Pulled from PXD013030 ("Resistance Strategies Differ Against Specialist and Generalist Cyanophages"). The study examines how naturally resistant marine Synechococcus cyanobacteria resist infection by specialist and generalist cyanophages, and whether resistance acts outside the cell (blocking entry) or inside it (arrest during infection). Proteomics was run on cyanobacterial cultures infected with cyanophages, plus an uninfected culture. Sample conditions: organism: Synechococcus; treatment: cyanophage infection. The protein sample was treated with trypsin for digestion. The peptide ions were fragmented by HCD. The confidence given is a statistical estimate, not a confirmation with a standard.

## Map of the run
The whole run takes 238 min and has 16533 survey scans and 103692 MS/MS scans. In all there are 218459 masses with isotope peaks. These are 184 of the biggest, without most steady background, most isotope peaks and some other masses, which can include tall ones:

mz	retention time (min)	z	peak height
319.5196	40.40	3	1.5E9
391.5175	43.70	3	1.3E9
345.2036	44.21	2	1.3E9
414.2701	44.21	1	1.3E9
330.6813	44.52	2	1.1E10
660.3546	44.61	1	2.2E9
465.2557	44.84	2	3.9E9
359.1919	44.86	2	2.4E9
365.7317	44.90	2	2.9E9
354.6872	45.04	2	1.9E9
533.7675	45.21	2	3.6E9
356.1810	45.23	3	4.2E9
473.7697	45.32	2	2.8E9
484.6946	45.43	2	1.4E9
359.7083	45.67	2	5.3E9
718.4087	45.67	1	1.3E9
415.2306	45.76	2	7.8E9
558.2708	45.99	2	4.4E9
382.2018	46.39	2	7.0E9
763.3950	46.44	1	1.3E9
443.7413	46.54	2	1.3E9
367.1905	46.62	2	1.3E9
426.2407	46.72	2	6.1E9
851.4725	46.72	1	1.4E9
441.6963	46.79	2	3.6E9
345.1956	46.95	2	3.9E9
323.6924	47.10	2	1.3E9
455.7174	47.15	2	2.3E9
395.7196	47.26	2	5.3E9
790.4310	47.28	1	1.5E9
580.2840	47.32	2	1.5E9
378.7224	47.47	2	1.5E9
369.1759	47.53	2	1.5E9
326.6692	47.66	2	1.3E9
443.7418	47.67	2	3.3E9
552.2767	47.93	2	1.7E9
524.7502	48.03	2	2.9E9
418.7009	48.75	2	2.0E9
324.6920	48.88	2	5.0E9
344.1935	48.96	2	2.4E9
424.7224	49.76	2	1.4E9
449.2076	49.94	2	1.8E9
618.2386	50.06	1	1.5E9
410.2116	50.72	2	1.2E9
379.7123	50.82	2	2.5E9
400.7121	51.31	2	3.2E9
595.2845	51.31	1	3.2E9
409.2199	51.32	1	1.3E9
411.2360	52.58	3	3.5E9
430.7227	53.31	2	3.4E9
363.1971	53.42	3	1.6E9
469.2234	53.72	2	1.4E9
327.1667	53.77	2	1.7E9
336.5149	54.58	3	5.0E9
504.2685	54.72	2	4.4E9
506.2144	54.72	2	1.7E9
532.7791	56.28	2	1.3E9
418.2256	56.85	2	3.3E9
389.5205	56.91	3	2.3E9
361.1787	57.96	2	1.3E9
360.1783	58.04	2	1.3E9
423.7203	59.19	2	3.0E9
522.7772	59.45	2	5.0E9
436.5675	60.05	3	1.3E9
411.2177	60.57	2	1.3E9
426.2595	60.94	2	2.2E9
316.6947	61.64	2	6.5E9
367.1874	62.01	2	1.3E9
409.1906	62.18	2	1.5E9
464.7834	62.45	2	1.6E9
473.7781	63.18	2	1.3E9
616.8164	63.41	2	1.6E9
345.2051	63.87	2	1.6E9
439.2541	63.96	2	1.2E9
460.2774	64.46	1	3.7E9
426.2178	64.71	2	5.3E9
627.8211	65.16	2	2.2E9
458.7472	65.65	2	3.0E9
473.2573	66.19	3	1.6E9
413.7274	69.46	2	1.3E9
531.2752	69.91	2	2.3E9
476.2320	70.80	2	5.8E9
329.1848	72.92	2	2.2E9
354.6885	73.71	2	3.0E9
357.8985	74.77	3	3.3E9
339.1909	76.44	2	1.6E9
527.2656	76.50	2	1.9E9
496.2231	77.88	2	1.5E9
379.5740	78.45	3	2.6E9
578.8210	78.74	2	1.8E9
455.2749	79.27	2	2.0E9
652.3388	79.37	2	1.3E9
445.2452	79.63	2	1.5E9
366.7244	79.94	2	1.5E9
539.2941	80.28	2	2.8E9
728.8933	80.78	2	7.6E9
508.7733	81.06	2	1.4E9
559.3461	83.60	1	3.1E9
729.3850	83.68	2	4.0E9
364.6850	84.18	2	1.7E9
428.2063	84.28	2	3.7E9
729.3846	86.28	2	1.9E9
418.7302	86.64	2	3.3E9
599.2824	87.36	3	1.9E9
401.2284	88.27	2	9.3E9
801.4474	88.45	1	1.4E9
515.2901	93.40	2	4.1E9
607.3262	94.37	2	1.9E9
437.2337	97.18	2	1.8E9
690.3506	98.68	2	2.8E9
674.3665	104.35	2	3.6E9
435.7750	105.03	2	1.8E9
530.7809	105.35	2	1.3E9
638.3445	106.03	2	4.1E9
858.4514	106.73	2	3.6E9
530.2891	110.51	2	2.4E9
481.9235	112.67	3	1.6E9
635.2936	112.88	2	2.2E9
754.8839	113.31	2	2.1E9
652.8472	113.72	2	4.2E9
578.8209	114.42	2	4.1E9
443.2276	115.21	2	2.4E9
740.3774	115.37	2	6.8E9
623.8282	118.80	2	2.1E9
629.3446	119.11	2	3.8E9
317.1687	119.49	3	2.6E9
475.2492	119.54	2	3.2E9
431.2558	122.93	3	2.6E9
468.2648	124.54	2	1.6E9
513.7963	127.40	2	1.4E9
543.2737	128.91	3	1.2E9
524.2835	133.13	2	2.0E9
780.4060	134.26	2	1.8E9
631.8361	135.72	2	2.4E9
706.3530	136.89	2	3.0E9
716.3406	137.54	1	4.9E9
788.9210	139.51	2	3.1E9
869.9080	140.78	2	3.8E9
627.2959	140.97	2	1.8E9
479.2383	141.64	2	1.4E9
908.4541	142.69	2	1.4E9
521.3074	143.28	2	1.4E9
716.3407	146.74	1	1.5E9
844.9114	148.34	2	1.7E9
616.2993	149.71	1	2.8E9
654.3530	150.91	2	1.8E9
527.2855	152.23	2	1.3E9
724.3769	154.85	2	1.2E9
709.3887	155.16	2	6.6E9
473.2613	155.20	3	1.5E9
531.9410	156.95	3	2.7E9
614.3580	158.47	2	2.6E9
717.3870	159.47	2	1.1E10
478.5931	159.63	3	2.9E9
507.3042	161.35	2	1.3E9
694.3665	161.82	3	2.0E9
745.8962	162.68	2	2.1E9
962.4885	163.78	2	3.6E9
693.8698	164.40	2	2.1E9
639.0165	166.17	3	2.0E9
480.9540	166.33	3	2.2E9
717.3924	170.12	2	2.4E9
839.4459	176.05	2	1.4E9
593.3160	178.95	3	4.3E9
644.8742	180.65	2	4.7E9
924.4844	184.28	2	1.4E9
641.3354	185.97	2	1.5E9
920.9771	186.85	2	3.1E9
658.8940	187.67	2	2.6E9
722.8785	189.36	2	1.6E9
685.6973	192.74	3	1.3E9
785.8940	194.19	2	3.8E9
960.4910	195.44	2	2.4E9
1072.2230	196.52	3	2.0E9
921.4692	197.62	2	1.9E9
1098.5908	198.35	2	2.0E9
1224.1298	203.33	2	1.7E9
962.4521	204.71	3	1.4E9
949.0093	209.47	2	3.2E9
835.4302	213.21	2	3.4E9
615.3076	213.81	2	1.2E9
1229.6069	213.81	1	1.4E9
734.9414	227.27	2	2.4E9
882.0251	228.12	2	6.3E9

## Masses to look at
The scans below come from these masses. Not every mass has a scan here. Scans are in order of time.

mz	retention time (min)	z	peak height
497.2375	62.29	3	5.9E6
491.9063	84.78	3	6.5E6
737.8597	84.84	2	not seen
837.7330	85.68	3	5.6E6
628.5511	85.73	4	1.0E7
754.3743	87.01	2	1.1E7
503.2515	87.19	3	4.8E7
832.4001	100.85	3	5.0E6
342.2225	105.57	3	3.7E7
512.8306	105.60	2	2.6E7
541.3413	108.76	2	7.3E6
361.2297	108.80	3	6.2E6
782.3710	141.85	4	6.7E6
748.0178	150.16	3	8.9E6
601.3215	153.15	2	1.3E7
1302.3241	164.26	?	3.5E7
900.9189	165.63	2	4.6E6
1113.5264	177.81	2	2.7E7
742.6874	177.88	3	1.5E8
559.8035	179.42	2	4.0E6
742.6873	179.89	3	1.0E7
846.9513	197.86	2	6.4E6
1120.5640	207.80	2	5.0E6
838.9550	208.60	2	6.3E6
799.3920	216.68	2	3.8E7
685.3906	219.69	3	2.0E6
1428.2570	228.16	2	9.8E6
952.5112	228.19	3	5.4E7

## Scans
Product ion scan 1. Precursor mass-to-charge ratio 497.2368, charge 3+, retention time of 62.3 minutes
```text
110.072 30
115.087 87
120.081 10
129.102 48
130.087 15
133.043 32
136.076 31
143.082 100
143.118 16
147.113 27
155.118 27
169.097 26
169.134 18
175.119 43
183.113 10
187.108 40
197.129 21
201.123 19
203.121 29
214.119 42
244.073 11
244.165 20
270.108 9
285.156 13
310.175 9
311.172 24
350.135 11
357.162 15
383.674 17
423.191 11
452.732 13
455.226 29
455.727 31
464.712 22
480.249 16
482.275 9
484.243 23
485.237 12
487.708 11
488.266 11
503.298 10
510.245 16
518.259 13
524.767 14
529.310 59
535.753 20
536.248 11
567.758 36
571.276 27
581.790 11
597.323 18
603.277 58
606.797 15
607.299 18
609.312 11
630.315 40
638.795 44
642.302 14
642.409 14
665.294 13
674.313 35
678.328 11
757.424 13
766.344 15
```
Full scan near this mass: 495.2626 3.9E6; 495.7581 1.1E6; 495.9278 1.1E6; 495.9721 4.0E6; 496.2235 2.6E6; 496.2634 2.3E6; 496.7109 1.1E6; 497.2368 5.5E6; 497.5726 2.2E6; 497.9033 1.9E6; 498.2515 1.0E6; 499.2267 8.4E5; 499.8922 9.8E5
What each peak is: 175.12 y1 +R | 529.31 y4 +PKE | 757.42 y6 +DL | 452.73 y7(2+) +M(ox) | 510.25 y8(2+) +D | 567.76 y9(2+) +D | 603.28 y10(2+) +A | 638.80 y11(2+) +A | 674.31 y12(2+) +A | 143.08 b2 +AA | 214.12 b3 +A | 285.16 b4 +A | 571.28 y10-CH4SO(2+) | 606.80 y11-CH4SO(2+) | 115.09 a2 | 607.30 y11-CH4SO(2+) isotope
Sequence: AAAAADDM(ox)DLPKER
Confidence: almost certain, 99%

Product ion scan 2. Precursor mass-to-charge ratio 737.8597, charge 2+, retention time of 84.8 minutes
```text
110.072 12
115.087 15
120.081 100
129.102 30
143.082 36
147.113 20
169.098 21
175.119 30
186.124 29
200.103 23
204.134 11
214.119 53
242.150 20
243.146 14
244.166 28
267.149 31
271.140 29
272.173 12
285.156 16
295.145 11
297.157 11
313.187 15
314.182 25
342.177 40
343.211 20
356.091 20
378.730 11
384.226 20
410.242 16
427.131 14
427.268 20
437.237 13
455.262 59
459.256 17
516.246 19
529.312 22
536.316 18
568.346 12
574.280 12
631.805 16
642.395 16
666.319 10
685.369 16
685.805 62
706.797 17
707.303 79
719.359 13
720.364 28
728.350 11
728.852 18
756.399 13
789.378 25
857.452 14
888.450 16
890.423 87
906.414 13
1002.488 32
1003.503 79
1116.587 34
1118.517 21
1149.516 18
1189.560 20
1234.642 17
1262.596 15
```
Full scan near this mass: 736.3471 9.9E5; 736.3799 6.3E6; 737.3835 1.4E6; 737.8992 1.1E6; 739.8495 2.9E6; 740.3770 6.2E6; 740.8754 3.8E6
What each peak is: 175.12 y1 +R | 529.31 y4 +PKE | 642.40 y5 +L | 1118.52 y9 | 1189.56 y10 +A | 666.32 y12(2+) +AA | 143.08 b2 +AA | 214.12 b3 +A | 285.16 b4 +A | 267.15 b4-H2O | 115.09 a2 | 186.12 a3 | 728.35 precursor-H2O(2+) | 728.85 precursor-H2O(2+) isotope
Sequence: AAAAADDMDLPKER as its M+1 isotope
Confidence: almost certain, 99%

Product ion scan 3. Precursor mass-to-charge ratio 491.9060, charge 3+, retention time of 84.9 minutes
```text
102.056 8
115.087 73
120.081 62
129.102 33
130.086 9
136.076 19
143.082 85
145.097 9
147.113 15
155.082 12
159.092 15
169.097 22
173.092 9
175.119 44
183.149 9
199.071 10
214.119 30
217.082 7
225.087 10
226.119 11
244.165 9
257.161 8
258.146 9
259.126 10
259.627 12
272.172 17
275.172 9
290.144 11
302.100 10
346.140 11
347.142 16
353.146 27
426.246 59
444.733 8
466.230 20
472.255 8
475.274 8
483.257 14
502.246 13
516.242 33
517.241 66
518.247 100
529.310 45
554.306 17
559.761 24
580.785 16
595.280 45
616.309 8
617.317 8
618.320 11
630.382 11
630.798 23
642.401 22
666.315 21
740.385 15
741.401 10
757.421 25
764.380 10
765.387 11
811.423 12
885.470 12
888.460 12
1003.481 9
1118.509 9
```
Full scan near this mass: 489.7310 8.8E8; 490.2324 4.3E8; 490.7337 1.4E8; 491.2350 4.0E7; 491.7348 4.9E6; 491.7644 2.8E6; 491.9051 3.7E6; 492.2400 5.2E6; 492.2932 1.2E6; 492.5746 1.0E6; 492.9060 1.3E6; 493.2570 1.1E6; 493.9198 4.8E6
Relative to scan 1, the neutral mass is about 15.99 Da lighter. Recurring here: that scan's b2, b3, y1, y4 and y6. Shifted by that mass, divided by the ion's charge: that scan's y7(2+) to 444.73, y8(2+) to 502.25, y9(2+) to 559.76, y10(2+) to 595.28, y11(2+) to 630.80.
What each peak is: 175.12 y1 +R | 529.31 y4 +PKE | 757.42 y6 +DL | 888.46 y7 +M | 444.73 y7(2+) | 1003.48 y8 +D | 502.25 y8(2+) | 1118.51 y9 +D | 559.76 y9(2+) | 595.28 y10(2+) +A | 630.80 y11(2+) +A | 666.32 y12(2+) +A | 143.08 b2 +AA | 214.12 b3 +A | 115.09 a2 | 302.10 int. ADD | 102.06 imm E
Sequence: AAAAADDMDLPKER
Confidence: almost certain, 99%

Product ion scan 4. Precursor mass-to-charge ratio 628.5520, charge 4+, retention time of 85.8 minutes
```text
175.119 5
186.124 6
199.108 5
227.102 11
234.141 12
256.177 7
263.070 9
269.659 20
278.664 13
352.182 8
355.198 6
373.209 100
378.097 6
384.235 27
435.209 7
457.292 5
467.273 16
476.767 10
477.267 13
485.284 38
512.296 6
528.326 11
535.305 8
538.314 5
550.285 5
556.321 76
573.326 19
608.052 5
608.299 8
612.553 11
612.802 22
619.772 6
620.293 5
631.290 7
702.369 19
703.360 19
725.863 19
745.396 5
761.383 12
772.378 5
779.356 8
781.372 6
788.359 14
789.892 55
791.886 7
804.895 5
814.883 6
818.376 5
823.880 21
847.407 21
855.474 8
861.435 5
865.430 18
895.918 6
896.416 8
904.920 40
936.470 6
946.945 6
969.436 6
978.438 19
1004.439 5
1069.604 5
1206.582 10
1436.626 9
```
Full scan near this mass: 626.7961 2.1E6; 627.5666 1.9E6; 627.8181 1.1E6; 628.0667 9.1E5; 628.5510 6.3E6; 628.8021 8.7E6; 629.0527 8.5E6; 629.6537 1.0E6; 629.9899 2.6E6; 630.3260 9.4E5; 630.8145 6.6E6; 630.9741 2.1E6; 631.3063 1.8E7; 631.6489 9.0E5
What each peak is: 373.21 y3 +PEK | 573.33 y5 +SI | 702.37 y6 +E | 865.43 y7 +Y | 936.47 y8 +A | 725.86 y12(2+) | 761.38 y13(2+) +A | 789.89 y14(2+) +G | 847.41 y15(2+) +D | 904.92 y16(2+) +D | 978.44 y17(2+) +M(ox) | 256.18 b2 +RV | 384.24 b3 +Q | 485.28 b4 +T | 556.32 b5 +A | 278.66 b5(2+) | 703.36 b6 +M(ox) | 352.18 b6(2+) | 788.36 b14(2+) | 823.88 b15(2+) +A | 355.20 y3-H2O | 895.92 y16-H2O(2+) | 969.44 y17-H2O(2+) | 467.27 b4-H2O | 234.14 b4-H2O(2+) | 538.31 b5-H2O | 269.66 b5-H2O(2+) | 779.36 b14-H2O(2+) | 814.88 b15-H2O(2+) | 896.42 b16-H2O(2+) | 1004.44 b18-H2O(2+) | 457.29 a4 | 528.33 a5 | 612.55 precursor-CH4SO(4+) | 199.11 int. PE-CO | 227.10 int. PE | 263.07 int. M(ox)D | 378.10 int. M(ox)DD | 612.80 precursor-CH4SO(4+) isotope
Sequence: RVQTAM(ox)DDGATRQEAYESIPEK
Confidence: almost certain, 99%

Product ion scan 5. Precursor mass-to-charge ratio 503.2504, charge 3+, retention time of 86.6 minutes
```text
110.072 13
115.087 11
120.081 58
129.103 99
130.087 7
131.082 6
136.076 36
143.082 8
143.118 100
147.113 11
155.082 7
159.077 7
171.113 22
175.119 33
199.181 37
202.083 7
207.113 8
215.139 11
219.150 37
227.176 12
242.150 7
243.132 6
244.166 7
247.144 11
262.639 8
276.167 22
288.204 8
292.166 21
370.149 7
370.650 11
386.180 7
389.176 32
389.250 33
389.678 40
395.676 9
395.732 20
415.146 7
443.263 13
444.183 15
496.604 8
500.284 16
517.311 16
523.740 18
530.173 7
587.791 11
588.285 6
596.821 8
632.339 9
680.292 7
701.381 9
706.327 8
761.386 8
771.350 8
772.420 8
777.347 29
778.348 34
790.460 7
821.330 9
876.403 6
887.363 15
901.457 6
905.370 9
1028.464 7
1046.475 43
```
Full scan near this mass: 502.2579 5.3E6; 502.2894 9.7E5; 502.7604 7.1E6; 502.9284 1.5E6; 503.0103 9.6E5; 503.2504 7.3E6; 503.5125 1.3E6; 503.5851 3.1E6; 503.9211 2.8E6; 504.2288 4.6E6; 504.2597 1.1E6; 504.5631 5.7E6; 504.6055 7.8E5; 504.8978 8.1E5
What each peak is: 175.12 y1 +R | 276.17 y2 +T | 389.25 y3 +L | 517.31 y4 +Q | 632.34 y5 +D | 1046.48 y9 | 523.74 y9(2+) | 587.79 y10(2+) +K | 171.11 b2 +GL | 761.39 b7 | 876.40 b8 +D | 500.28 y4-NH3 | 1028.46 y9-H2O | 143.12 a2 | 415.15 int. PSDD | 530.17 int. PSDDD | 136.08 imm Y
Sequence: GLYKPSDDDQLTR
Confidence: almost certain, 99%

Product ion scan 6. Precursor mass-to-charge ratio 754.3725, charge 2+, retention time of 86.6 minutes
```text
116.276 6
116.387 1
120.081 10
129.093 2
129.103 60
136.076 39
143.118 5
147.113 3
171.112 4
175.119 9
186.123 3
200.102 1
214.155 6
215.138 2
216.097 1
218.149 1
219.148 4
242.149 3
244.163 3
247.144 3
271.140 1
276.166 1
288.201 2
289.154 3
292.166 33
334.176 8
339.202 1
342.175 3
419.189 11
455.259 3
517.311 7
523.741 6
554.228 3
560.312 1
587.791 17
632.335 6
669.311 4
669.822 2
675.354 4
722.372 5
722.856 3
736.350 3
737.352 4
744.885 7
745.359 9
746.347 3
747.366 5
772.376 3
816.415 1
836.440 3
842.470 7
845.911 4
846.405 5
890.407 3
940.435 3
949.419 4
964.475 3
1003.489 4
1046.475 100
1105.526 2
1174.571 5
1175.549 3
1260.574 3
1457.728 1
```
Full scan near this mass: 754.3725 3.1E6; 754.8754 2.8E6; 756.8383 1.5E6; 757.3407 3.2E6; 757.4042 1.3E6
The same neutral mass as scan 5, in a different charge state and at about the same time. Recurring here: that scan's b2, y1, y2, y4, y5, y9, y9(2+) and y10(2+).
What each peak is: 175.12 y1 +R | 276.17 y2 +T | 517.31 y4 +QL | 632.34 y5 +D | 747.37 y6 +D | 949.42 y8 +SD | 1046.48 y9 +P | 523.74 y9(2+) | 1174.57 y10 +K | 587.79 y10(2+) | 669.31 y11(2+) +Y | 171.11 b2 +GL | 334.18 b3 +Y | 143.12 a2 | 745.36 precursor-H2O(2+) | 214.16 int. QL-CO | 215.14 int. LT | 242.15 int. QL | 292.17 int. YK | 136.08 imm Y
Sequence: GLYKPSDDDQLTR
Confidence: almost certain, 99%

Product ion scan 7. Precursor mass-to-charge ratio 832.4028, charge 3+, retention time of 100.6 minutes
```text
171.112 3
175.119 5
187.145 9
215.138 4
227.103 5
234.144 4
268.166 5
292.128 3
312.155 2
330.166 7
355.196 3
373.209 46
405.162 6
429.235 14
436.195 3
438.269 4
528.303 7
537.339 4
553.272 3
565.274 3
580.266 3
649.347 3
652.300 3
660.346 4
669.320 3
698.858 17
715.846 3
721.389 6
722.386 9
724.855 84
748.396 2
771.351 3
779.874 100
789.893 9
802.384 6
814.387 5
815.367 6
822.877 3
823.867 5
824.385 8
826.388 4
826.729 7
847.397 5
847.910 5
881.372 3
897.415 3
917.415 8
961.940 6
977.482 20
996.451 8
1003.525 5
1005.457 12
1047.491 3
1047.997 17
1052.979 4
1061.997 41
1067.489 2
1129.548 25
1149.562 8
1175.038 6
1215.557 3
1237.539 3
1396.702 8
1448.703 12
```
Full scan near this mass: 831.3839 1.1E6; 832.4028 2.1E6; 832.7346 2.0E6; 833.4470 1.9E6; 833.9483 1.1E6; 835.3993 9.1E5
What each peak is: 373.21 y3 +PEK | 789.89 y14(2+) | 802.38 b7 | 917.42 b8 +D | 715.85 b13(2+) | 897.42 b16(2+) +EAY | 961.94 b17(2+) +E | 1005.46 b18(2+) +S | 1062.00 b19(2+) +I | 1175.04 b21(2+) +PE | 355.20 y3-H2O | 1047.49 y9-H2O | 996.45 b18-H2O(2+) | 826.73 precursor-NH3(3+) | 312.16 int. ESI-H2O | 330.17 int. ESI
Sequence: RVQTAMDDGATRQEAYESIPEK
Confidence: highly likely, 90%

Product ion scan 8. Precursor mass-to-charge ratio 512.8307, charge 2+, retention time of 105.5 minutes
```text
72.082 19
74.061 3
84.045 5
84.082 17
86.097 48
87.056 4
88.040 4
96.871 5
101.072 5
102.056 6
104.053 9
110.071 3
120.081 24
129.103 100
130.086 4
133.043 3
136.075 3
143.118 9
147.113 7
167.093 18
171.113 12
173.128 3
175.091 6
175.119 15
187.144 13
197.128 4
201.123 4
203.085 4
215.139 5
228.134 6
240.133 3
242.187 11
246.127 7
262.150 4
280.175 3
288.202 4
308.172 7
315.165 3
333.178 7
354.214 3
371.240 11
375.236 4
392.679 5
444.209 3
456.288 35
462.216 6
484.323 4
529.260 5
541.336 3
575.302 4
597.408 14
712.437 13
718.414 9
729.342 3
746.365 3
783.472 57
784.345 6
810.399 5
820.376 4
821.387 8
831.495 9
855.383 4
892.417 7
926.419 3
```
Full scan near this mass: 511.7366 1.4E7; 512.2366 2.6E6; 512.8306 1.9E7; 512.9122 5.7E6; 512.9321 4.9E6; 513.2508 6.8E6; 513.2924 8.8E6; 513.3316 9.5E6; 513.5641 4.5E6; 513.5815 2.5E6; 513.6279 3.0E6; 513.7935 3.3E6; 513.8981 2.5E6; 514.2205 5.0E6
What each peak is: 175.12 y1 +R | 371.24 y3 +PV | 484.32 y4 +I | 597.41 y5 +L | 712.44 y6 +D | 783.47 y7 +A | 456.29 y8(2+) +K | 242.19 b2 +IK | 541.34 b5 +ADL | 354.21 y3-NH3 | 315.17 int. KAD | 72.08 imm V | 84.08 imm K-NH3 | 86.10 imm L/I | 88.04 imm D
Sequence: IKADLIPVR
Confidence: almost certain, 99%

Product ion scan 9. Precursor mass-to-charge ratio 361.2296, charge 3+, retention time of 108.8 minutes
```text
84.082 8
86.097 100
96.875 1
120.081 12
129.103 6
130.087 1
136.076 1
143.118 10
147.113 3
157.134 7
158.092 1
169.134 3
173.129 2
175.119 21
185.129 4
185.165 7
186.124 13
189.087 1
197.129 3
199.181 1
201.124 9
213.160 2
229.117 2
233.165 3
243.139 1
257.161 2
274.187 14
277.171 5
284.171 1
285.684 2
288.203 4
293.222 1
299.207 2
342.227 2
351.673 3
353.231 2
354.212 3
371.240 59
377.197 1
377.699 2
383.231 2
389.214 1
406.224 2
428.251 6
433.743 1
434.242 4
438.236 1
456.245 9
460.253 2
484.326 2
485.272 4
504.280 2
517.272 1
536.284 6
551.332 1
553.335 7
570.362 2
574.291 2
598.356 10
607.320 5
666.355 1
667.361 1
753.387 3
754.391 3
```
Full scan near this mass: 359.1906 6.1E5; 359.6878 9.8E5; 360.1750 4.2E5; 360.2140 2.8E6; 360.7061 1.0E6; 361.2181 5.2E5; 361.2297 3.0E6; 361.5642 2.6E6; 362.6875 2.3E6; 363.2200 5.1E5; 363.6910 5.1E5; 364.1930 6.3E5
Compared with scan 8, the neutral mass is about 57.02 Da heavier. The peaks in common include that scan's y1, y3 and y4. Shifted by that mass: that scan's b2 to 299.21, b5 to 598.36.
What each peak is: 175.12 y1 +R | 274.19 y2 +V | 371.24 y3 +P | 186.12 y3(2+) | 484.33 y4 +I | 299.21 b2 +(cam)-IK | 485.27 b4 +AD | 243.14 b4(2+) | 598.36 b5 +L | 158.09 y1-NH3 | 257.16 y2-NH3 | 353.23 y3-H2O | 354.21 y3-NH3 | 383.23 y7-H2O(2+) | 143.12 a1 | 570.36 a5 | 169.13 int. PV-CO | 197.13 int. PV | 201.12 int. DL-CO | 229.12 int. DL | 428.25 int. KADL | 84.08 imm K-NH3 | 86.10 imm L/I
Sequence: (cam)-IKADLIPVR
Confidence: about even, 55%
Next best: IK(cam)ADLIPVR [less likely, 15%]; other [less likely, 30%]
These differ only in where the modification sits.

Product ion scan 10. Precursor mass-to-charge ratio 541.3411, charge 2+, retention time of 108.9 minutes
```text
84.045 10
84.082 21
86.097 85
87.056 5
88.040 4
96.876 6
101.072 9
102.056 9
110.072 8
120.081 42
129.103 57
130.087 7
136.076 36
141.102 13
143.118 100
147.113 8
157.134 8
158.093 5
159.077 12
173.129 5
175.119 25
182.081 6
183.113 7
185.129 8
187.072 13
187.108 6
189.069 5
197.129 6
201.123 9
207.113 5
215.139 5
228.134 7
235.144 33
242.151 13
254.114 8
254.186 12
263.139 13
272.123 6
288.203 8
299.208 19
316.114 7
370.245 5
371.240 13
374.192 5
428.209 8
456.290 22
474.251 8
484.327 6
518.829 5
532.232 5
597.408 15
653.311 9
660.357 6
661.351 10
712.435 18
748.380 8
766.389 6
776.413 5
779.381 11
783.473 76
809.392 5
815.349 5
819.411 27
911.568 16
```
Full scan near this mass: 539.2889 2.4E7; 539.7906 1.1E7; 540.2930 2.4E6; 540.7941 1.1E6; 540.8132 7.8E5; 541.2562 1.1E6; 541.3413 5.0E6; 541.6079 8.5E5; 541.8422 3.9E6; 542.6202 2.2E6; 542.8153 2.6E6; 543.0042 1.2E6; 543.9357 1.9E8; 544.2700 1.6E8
Compared with scan 8, the neutral mass is about 57.02 Da heavier. Shared peaks include scan 8's y1, y3, y4, y5, y6, y7 and y8(2+). Shifted by that mass: scan 8's b2 to 299.21.
What each peak is: 175.12 y1 +R | 371.24 y3 +PV | 484.33 y4 +I | 597.41 y5 +L | 712.44 y6 +D | 783.47 y7 +A | 911.57 y8 +K | 456.29 y8(2+) | 299.21 b2 +(cam)-IK | 370.25 b3 +A | 158.09 y1-NH3 | 143.12 a1 | 159.08 int. AD-CO | 187.07 int. AD | 197.13 int. PV | 84.08 imm K-NH3 | 86.10 imm L/I | 88.04 imm D
Sequence: (cam)-IKADLIPVR
Confidence: highly likely, 85%
Next best: other [less likely, 15%]

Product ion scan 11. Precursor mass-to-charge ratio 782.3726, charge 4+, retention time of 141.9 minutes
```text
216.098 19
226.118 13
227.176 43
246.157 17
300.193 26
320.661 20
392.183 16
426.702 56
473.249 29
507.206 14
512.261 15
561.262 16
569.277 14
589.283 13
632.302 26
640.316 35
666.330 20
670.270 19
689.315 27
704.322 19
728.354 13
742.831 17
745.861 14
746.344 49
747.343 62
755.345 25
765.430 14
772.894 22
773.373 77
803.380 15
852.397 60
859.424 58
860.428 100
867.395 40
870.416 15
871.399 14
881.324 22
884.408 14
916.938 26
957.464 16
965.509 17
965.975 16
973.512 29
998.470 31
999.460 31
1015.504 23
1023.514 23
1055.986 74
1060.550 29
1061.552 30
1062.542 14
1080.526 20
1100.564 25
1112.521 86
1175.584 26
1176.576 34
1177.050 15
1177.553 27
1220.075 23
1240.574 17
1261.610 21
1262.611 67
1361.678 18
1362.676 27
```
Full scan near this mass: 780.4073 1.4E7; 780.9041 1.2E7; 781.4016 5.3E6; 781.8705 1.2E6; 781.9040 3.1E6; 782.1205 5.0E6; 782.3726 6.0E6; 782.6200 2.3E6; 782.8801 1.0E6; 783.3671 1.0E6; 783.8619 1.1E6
What each peak is: 512.26 y4 | 569.28 y5 +G | 640.32 y6 +A | 320.66 y6(2+) | 755.35 y7 +D | 852.40 y8 +P | 426.70 y8(2+) | 1112.52 y10 +PY | 1240.57 y12 +GA | 689.32 y13(2+) +H | 745.86 y14(2+) +L | 803.38 y15(2+) +D | 867.40 y16(2+) +Q | 916.94 y17(2+) +V | 998.47 y18(2+) +Y | 1055.99 y19(2+) +D | 704.32 y19(3+) | 1220.08 y22(2+) +SQI | 227.18 b2 +LI | 773.37 b7 | 1177.05 b21-NH3(2+) | 216.10 int. SQ | 226.12 int. GAP | 392.18 int. IDY | 1177.55 b21-NH3(2+) isotope
Sequence: LIANNC(cam)SQIDYVQDLHGAPYPDAGHAER as its M+2 isotope
Confidence: highly likely, 90%

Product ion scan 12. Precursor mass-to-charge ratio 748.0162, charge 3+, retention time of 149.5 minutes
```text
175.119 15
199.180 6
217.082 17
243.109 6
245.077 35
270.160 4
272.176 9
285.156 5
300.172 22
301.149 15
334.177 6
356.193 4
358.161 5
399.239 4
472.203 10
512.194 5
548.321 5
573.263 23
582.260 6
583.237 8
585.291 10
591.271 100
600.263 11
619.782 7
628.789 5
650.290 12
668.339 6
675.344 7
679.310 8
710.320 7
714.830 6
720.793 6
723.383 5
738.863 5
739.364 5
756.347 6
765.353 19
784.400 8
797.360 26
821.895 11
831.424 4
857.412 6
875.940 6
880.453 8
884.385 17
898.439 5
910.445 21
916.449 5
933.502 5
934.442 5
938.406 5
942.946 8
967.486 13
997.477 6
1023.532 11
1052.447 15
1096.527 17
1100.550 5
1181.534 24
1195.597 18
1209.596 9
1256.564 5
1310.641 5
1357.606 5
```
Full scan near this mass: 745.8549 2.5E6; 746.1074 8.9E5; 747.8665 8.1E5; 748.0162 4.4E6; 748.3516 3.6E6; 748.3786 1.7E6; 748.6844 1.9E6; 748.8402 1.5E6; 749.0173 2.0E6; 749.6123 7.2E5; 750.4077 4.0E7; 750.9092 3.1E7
What each peak is: 175.12 y1 +R | 573.26 y5 | 710.32 y6 +H | 797.36 y7 +S | 884.39 y8 +S | 997.48 y9 +L | 1256.56 y11 +GW(ox) | 628.79 y11(2+) | 1357.61 y12 +T | 679.31 y12(2+) | 714.83 y13(2+) +A | 765.35 y14(2+) +T | 821.90 y15(2+) +I | 857.41 y16(2+) +A | 942.95 y18(2+) +GN | 245.08 b2 +DE | 358.16 b3 +L | 600.26 b6 +GNA | 1181.53 y10-H2O | 591.27 y10-H2O(2+) | 619.78 y11-H2O(2+) | 756.35 y14-H2O(2+) | 512.19 b5-NH3 | 583.24 b6-NH3 | 217.08 a2 | 243.11 int. GNA | 285.16 int. LGN | 356.19 int. LGNA
Sequence: DELGNAITATGW(ox)LSSHPEGDR
Confidence: more likely than not, 75%
Next best: other [less likely, 25%]

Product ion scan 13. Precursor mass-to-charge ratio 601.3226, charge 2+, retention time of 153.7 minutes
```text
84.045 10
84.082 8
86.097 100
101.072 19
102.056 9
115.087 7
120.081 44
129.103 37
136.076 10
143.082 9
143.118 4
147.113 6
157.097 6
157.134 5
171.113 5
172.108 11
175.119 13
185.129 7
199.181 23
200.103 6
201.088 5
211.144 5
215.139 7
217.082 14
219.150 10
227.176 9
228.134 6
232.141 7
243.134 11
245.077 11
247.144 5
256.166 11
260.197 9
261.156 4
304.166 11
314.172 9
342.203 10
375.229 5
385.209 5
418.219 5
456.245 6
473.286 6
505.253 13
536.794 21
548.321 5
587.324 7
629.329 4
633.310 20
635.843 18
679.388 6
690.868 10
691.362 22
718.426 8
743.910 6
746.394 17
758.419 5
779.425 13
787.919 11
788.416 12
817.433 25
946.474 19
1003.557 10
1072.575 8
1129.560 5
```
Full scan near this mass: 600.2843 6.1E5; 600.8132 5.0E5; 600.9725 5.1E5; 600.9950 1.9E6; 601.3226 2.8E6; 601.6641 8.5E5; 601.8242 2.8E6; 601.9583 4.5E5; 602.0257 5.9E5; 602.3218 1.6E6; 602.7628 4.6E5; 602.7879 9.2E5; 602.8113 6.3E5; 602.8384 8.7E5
What each peak is: 175.12 y1 +R | 232.14 y2 +G | 418.22 y3 +W | 505.25 y4 +S | 633.31 y5 +Q | 746.39 y6 +L | 817.43 y7 +A | 946.47 y8 +E | 143.08 b2 +AA | 256.17 b3 +L | 385.21 b4 +E | 456.25 b5 +A | 115.09 a2 | 314.17 int. ALE | 84.05 imm E-H2O | 86.10 imm L/I | 101.07 imm Q | 102.06 imm E
Sequence: AALEALQSWGR
Confidence: almost certain, 99%

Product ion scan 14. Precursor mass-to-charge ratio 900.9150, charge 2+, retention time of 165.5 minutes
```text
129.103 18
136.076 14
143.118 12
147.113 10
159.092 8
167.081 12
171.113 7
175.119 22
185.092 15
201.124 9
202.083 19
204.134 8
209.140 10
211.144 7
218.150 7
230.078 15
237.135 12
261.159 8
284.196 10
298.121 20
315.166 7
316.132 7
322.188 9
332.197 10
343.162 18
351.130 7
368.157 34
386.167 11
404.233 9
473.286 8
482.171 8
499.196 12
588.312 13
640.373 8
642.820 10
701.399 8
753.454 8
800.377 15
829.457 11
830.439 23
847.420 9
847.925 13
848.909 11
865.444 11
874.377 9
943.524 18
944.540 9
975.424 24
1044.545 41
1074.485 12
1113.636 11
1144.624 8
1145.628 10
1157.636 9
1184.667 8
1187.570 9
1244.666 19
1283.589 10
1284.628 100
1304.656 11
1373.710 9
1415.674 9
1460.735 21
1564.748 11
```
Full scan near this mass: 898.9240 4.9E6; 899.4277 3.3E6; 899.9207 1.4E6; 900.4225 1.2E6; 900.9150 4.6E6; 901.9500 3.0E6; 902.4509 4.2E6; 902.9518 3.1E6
What each peak is: 147.11 y1 +K | 874.38 y6 | 975.42 y7 +T | 1074.49 y8 +V | 1187.57 y9 +L | 1284.63 y10 +P | 642.82 y10(2+) | 1415.67 y11 +M | 800.38 y13(2+) +PS | 202.08 b2 +SN | 386.17 b4 +PS | 129.10 y1-H2O | 368.16 b4-H2O | 499.20 b5-H2O | 298.12 int. PSM-H2O | 316.13 int. PSM | 136.08 imm Y
Sequence: SNPSMPLVTYEQFC(cam)K
Confidence: highly likely, 90%

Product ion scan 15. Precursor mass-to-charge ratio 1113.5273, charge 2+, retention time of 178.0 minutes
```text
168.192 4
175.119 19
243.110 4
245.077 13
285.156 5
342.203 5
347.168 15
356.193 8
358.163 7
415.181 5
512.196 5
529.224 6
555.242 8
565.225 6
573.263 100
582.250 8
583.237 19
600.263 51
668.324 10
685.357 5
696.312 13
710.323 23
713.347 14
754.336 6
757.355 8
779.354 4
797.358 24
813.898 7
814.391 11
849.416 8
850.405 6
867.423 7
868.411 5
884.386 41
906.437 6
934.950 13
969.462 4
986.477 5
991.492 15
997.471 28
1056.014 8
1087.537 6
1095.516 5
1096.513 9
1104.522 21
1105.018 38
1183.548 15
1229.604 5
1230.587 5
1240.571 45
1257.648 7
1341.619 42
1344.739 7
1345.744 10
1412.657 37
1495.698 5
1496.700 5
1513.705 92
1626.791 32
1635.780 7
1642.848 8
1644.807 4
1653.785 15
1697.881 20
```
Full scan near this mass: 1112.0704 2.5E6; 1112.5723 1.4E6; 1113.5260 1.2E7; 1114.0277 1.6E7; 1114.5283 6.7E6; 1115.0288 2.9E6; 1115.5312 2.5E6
What each peak is: 175.12 y1 +R | 347.17 y3 +GD | 573.26 y5 +PE | 710.32 y6 +H | 797.36 y7 +S | 884.39 y8 +S | 997.47 y9 +L | 1183.55 y10 +W | 1240.57 y11 +G | 1341.62 y12 +T | 1412.66 y13 +A | 1513.71 y14 +T | 757.36 y14(2+) | 1626.79 y15 +I | 813.90 y15(2+) | 849.42 y16(2+) +A | 906.44 y17(2+) +N | 934.95 y18(2+) +G | 991.49 y19(2+) +L | 1056.01 y20(2+) +E | 245.08 b2 +DE | 358.16 b3 +L | 415.18 b4 +G | 529.22 b5 +N | 600.26 b6 +A | 713.35 b7 +I | 814.39 b8 +T | 986.48 b10 +AT | 1653.79 b16 | 1495.70 y14-H2O | 512.20 b5-NH3 | 582.25 b6-H2O | 583.24 b6-NH3 | 867.42 b9-H2O | 868.41 b9-NH3 | 969.46 b10-NH3 | 1635.78 b16-H2O | 685.36 a7 | 1104.52 precursor-H2O(2+) | 1105.02 precursor-NH3(2+) | 243.11 int. GNA | 285.16 int. LGN | 356.19 int. LGNA | 1496.70 y14-H2O isotope
Sequence: DELGNAITATGWLSSHPEGDR
Confidence: almost certain, 99%

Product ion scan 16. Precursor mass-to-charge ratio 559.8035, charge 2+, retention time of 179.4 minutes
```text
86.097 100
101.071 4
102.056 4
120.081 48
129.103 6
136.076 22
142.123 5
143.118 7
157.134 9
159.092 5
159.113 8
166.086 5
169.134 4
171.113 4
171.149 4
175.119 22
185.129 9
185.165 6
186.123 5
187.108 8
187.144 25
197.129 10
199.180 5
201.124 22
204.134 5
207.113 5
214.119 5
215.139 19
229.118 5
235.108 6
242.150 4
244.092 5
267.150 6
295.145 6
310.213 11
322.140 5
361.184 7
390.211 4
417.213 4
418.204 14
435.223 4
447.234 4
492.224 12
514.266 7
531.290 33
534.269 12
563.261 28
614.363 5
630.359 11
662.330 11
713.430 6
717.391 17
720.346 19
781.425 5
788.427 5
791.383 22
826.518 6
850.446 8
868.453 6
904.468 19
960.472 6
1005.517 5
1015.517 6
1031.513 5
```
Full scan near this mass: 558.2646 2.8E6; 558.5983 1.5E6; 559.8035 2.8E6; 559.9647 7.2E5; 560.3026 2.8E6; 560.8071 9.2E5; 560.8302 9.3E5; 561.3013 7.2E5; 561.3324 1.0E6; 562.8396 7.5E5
What each peak is: 204.13 y2 +GK | 390.21 y3 +W | 447.23 y4 +G | 534.27 y5 +S | 720.35 y6 +W | 791.38 y7 +A | 904.47 y8 +L | 1005.52 y9 +T | 215.14 b2 +LT | 129.10 y1-H2O | 186.12 y2-H2O | 187.11 y2-NH3 | 197.13 b2-H2O | 310.21 b3-H2O | 187.14 a2 | 86.10 imm L/I | 159.09 imm W
Sequence: LTLAWSGWGK
Confidence: almost certain, 99%

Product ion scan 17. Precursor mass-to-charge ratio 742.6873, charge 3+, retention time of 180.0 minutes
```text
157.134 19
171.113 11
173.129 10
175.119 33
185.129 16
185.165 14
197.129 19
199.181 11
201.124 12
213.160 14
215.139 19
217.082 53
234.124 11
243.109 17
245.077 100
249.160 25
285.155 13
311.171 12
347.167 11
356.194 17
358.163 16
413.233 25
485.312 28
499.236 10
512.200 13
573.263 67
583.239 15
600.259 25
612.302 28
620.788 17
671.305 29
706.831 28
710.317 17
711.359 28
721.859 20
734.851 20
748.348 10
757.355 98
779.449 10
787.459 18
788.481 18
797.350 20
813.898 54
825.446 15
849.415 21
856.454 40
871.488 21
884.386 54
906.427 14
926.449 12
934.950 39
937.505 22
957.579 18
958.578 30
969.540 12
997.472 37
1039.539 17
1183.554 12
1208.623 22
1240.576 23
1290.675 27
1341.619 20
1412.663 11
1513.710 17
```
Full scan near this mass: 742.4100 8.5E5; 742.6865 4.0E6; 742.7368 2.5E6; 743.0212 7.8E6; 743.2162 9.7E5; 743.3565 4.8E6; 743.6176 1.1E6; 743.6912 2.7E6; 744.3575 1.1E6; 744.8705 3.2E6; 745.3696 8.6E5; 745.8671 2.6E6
Same neutral mass as scan 15, at another charge, but 2 min later. Shared peaks include that scan's y12, y13, y14, y14(2+), y15(2+), y16(2+), y17(2+) and y18(2+).
What each peak is: 175.12 y1 +R | 347.17 y3 +GD | 573.26 y5 +PE | 710.32 y6 +H | 797.35 y7 +S | 884.39 y8 +S | 997.47 y9 +L | 499.24 y9(2+) | 1183.55 y10 +W | 1240.58 y11 +G | 620.79 y11(2+) | 1341.62 y12 +T | 671.31 y12(2+) | 1412.66 y13 +A | 706.83 y13(2+) | 1513.71 y14 +T | 757.36 y14(2+) | 813.90 y15(2+) +I | 849.42 y16(2+) +A | 906.43 y17(2+) +N | 934.95 y18(2+) +G | 245.08 b2 +DE | 358.16 b3 +L | 600.26 b6 +GNA | 748.35 y14-H2O(2+) | 512.20 b5-NH3 | 583.24 b6-NH3 | 217.08 a2 | 157.13 int. AI-CO | 171.11 int. LG | 173.13 int. LS-CO | 185.13 int. AI | 197.13 int. IT-H2O | 201.12 int. LS | 215.14 int. IT | 243.11 int. GNA | 285.16 int. LGN | 356.19 int. LGNA
Sequence: DELGNAITATGWLSSHPEGDR
Confidence: almost certain, 99%

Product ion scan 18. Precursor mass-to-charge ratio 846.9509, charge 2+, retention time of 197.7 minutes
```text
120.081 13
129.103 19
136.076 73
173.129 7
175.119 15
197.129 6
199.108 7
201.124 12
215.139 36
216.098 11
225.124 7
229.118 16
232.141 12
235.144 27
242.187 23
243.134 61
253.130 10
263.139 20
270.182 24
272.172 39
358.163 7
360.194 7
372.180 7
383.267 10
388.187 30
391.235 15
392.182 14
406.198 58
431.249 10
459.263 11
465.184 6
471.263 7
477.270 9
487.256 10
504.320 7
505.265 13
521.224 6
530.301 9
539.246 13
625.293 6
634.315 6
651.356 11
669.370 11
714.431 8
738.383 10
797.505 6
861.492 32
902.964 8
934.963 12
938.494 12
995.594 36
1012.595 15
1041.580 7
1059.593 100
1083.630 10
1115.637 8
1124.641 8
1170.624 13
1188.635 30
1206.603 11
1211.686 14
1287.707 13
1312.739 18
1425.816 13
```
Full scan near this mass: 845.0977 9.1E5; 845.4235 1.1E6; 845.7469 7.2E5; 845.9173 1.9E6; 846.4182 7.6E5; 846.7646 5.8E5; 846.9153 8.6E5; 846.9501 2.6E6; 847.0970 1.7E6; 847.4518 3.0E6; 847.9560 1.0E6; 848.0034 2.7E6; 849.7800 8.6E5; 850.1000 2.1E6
What each peak is: 391.24 y3 +PFK | 504.32 y4 +L | 651.36 y5 +M(ox) | 861.49 y7 +PI | 431.25 y7(2+) | 1059.59 y9 +PT | 530.30 y9(2+) | 1188.64 y10 +E | 1287.71 y11 +V | 243.13 b2 +EL | 406.20 b3 +Y | 505.27 b4 +V | 634.32 b5 +E | 129.10 y1-H2O | 995.59 y9-CH4SO | 1041.58 y9-H2O | 1124.64 y10-CH4SO | 1170.62 y10-H2O | 225.12 b2-H2O | 388.19 b3-H2O | 487.26 b4-H2O | 215.14 a2 | 477.27 a4 | 199.11 int. PT | 201.12 int. VE-CO | 229.12 int. VE | 235.14 int. YV-CO | 263.14 int. YV | 392.18 int. YVE | 471.26 int. PIM(ox)L | 669.37 int. PTPIM(ox)L | 120.08 imm F | 136.08 imm Y
Sequence: ELYVEPTPIM(ox)LPFK
Confidence: almost certain, 99%

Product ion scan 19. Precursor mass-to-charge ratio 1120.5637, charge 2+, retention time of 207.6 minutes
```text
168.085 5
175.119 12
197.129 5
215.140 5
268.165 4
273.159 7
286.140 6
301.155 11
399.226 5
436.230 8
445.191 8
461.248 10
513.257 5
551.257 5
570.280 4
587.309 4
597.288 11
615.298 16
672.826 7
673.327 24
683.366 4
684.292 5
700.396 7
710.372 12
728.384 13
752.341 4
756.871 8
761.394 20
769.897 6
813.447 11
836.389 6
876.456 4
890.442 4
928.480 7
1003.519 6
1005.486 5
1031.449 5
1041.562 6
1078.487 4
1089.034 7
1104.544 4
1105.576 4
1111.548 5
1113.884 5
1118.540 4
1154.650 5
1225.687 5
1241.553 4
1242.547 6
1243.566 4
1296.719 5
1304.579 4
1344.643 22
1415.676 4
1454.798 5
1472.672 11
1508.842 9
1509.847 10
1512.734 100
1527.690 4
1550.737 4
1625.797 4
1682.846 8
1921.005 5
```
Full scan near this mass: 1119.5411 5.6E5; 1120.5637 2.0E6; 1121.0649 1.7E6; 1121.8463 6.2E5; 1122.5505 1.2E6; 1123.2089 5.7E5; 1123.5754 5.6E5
What each peak is: 175.12 y1 +R | 436.23 y3 +FN | 551.26 y4 +D | 761.39 y6 +PI | 890.44 y7 +E | 1003.52 y8 +L | 1118.54 y9 +D | 1344.64 y11 +PE | 672.83 y11(2+) | 1415.68 y12 +A | 1512.73 y13 +P | 756.87 y13(2+) | 1682.85 y15 +GL | 215.14 b2 +LT | 445.19 b4 +DD | 615.30 b6 +LG | 728.38 b7 +L | 197.13 b2-H2O | 597.29 b6-H2O | 710.37 b7-H2O | 1104.54 b11-H2O | 1111.55 precursor-H2O(2+) | 268.17 int. GLP | 286.14 int. DLG | 399.23 int. DLGL
Sequence: LTDDLGLPAPEDLEPIDFNR
Confidence: almost certain, 99%

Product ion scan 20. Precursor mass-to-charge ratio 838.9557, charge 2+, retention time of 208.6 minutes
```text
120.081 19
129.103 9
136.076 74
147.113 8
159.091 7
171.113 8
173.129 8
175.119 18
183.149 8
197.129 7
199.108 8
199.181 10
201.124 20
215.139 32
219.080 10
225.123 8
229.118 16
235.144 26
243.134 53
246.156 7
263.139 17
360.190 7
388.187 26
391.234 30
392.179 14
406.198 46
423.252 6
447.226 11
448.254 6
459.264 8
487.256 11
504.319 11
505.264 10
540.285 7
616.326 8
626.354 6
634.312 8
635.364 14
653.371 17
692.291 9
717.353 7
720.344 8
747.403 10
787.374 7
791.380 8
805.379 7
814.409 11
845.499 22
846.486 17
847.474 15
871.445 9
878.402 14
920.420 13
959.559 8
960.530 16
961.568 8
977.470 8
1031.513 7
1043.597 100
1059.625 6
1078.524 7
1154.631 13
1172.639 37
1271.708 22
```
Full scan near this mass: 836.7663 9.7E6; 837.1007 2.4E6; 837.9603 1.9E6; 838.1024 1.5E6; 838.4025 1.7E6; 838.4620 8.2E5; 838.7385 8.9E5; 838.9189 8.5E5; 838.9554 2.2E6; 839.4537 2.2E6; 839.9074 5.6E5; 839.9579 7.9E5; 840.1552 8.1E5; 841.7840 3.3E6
Against scan 18, this peptide measures about 15.99 Da lighter. Recurring here: scan 18's b2, b3, b4, b5, y3 and y4. Shifted by that mass, divided by the ion's charge: that scan's y5 to 635.36, y7 to 845.50, y7(2+) to 423.25, y9 to 1043.60, y10 to 1172.64.
What each peak is: 147.11 y1 +K | 391.23 y3 +PF | 504.32 y4 +L | 635.36 y5 +M | 845.50 y7 +PI | 423.25 y7(2+) | 1043.60 y9 +PT | 1172.64 y10 +E | 1271.71 y11 +V | 243.13 b2 +EL | 406.20 b3 +Y | 505.26 b4 +V | 634.31 b5 +E | 129.10 y1-H2O | 1154.63 y10-H2O | 225.12 b2-H2O | 388.19 b3-H2O | 487.26 b4-H2O | 215.14 a2 | 171.11 int. PT-CO | 199.11 int. PT | 201.12 int. VE-CO | 229.12 int. VE | 235.14 int. YV-CO | 263.14 int. YV | 540.29 int. PTPIM | 653.37 int. PTPIML | 120.08 imm F | 136.08 imm Y
Sequence: ELYVEPTPIMLPFK
Confidence: almost certain, 99%

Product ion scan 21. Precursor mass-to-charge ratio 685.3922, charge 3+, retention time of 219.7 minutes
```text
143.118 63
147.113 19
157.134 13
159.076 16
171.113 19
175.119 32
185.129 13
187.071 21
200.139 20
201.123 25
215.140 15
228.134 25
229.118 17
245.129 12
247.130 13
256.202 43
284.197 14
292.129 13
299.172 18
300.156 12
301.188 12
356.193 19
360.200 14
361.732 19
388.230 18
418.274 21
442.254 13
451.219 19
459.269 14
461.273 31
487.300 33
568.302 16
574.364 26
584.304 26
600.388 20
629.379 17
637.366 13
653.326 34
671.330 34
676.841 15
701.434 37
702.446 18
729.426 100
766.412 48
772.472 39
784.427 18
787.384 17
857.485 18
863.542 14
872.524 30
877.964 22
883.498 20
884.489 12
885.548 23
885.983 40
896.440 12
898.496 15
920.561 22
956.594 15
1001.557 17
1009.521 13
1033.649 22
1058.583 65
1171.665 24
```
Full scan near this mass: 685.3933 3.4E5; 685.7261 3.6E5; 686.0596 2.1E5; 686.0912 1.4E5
What each peak is: 147.11 y1 +K | 461.27 y4 +SQV | 574.36 y5 +L | 872.52 y8 +GQI | 1001.56 y9 +E | 1058.58 y10 +G | 1171.67 y11 +L | 228.13 b2 +(cam)-VA | 299.17 b3 +A | 356.19 b4 +G | 584.30 b6 +LD | 671.33 b7 +S | 784.43 b8 +L | 883.50 b9 +V | 653.33 b7-H2O | 766.41 b8-H2O | 200.14 a2 | 300.16 int. LGE
Sequence: (cam)-VAAGLDSLVLGEGQILSQVK
Confidence: more likely than not, 70%
Next best: other [less likely, 30%]

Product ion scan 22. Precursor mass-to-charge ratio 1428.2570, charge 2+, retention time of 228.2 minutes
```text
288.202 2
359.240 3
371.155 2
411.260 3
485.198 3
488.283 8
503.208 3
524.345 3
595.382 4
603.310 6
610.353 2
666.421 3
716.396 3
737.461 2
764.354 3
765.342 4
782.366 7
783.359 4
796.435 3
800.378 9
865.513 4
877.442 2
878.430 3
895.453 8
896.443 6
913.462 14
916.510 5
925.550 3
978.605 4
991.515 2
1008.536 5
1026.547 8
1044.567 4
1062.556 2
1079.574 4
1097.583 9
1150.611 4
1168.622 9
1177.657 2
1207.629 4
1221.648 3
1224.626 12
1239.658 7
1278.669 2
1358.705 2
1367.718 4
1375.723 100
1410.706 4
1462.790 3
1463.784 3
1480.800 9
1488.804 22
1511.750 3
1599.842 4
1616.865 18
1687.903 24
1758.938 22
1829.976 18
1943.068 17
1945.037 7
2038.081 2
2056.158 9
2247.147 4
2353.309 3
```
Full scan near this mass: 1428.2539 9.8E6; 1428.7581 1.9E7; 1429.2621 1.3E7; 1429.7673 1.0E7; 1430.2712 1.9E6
What each peak is: 288.20 y2 +LR | 359.24 y3 +A | 488.28 y4 +E | 603.31 y5 +D | 716.40 y6 +I | 916.51 y8 +SL | 1044.57 y9 +Q | 1207.63 y10 +Y | 1278.67 y11 +A | 1375.72 y12 +P | 1488.80 y13 +I | 1616.87 y14 +Q | 1687.90 y15 +A | 1758.94 y16 +A | 1829.98 y17 +A | 1943.07 y18 +L | 2056.16 y19 +I | 2353.31 y22 +PSL | 503.21 b5 | 800.38 b8 +PSL | 913.46 b9 +I | 1026.55 b10 +L | 1097.58 b11 +A | 1168.62 b12 +A | 1239.66 b13 +A | 1367.72 b14 +Q | 1480.80 b15 +I | 1358.71 y12-NH3 | 1599.84 y14-NH3 | 371.16 b4-H2O | 485.20 b5-H2O | 782.37 b8-H2O | 783.36 b8-NH3 | 895.45 b9-H2O | 896.44 b9-NH3 | 1008.54 b10-H2O | 1079.57 b11-H2O | 1150.61 b12-H2O | 1221.65 b13-H2O | 1462.79 b15-H2O | 1463.78 b15-NH3 | 411.26 int. PSLI | 524.35 int. PSLIL | 595.38 int. PSLILA
Sequence: DATTNPSLILAAAQIPAYQSLIDEALR
Confidence: almost certain, 99%

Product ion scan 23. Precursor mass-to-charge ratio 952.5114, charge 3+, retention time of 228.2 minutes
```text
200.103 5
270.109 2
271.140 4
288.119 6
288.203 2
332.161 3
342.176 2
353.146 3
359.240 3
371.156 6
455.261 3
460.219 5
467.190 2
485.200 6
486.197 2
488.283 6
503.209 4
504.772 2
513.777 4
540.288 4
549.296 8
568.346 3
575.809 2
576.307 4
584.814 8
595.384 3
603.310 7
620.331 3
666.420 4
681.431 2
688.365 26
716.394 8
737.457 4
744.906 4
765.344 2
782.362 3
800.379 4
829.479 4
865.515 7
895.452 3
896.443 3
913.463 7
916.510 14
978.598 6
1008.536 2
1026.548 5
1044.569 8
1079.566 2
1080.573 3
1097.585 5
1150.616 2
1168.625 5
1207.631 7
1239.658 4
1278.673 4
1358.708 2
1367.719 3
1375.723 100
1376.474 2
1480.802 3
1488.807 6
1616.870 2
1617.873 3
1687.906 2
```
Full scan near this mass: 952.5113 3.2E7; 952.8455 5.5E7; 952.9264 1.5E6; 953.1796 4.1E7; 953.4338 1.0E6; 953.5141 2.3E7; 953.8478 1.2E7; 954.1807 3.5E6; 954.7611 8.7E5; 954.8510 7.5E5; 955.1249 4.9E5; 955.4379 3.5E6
Same neutral mass as scan 22, at another charge and at about the same time. The peaks in common include scan 22's y8, y9, y10, y11, y12, y13, y14 and y15.
What each peak is: 288.20 y2 +LR | 359.24 y3 +A | 488.28 y4 +E | 603.31 y5 +D | 716.39 y6 +I | 829.48 y7 +L | 916.51 y8 +S | 1044.57 y9 +Q | 1207.63 y10 +Y | 1278.67 y11 +A | 1375.72 y12 +P | 688.37 y12(2+) | 1488.81 y13 +I | 744.91 y13(2+) | 1616.87 y14 +Q | 1687.91 y15 +A | 288.12 b3 +DAT | 503.21 b5 +TN | 800.38 b8 +PSL | 913.46 b9 +I | 1026.55 b10 +L | 1097.59 b11 +A | 1168.63 b12 +A | 1239.66 b13 +A | 1367.72 b14 +Q | 1480.80 b15 +I | 513.78 y9-H2O(2+) | 1358.71 y12-NH3 | 270.11 b3-H2O | 371.16 b4-H2O | 485.20 b5-H2O | 782.36 b8-H2O | 895.45 b9-H2O | 896.44 b9-NH3 | 1008.54 b10-H2O | 1079.57 b11-H2O | 1150.62 b12-H2O | 200.10 int. AQ | 271.14 int. AAQ | 332.16 int. PAY | 342.18 int. AAAQ | 460.22 int. PAYQ | 595.38 int. PSLILA | 1080.57 b11-H2O isotope | 1617.87 y14 isotope
Sequence: DATTNPSLILAAAQIPAYQSLIDEALR
Confidence: almost certain, 99%

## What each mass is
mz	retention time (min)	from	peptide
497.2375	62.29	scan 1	AAAAADDM(ox)DLPKER
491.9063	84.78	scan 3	AAAAADDMDLPKER
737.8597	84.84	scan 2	AAAAADDMDLPKER as its M+1 isotope
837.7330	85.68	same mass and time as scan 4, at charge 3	RVQTAM(ox)DDGATRQEAYESIPEK
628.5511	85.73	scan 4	RVQTAM(ox)DDGATRQEAYESIPEK
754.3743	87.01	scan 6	GLYKPSDDDQLTR
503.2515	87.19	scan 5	GLYKPSDDDQLTR
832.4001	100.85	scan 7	RVQTAMDDGATRQEAYESIPEK
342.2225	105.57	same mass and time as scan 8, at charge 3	IKADLIPVR
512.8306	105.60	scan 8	IKADLIPVR
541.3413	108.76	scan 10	(cam)-IKADLIPVR
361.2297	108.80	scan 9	(cam)-IKADLIPVR (uncertain)
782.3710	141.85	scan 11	LIANNC(cam)SQIDYVQDLHGAPYPDAGHAER as its M+2 isotope
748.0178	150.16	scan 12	DELGNAITATGW(ox)LSSHPEGDR (uncertain)
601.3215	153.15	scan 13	AALEALQSWGR
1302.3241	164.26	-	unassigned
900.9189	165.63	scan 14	SNPSMPLVTYEQFC(cam)K
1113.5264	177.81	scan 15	DELGNAITATGWLSSHPEGDR
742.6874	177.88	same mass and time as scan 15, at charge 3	DELGNAITATGWLSSHPEGDR
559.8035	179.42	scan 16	LTLAWSGWGK
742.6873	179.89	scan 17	DELGNAITATGWLSSHPEGDR
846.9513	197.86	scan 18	ELYVEPTPIM(ox)LPFK
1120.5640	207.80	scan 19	LTDDLGLPAPEDLEPIDFNR
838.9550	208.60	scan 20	ELYVEPTPIMLPFK
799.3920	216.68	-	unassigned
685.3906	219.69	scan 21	(cam)-VAAGLDSLVLGEGQILSQVK (uncertain)
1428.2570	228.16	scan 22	DATTNPSLILAAAQIPAYQSLIDEALR
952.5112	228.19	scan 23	DATTNPSLILAAAQIPAYQSLIDEALR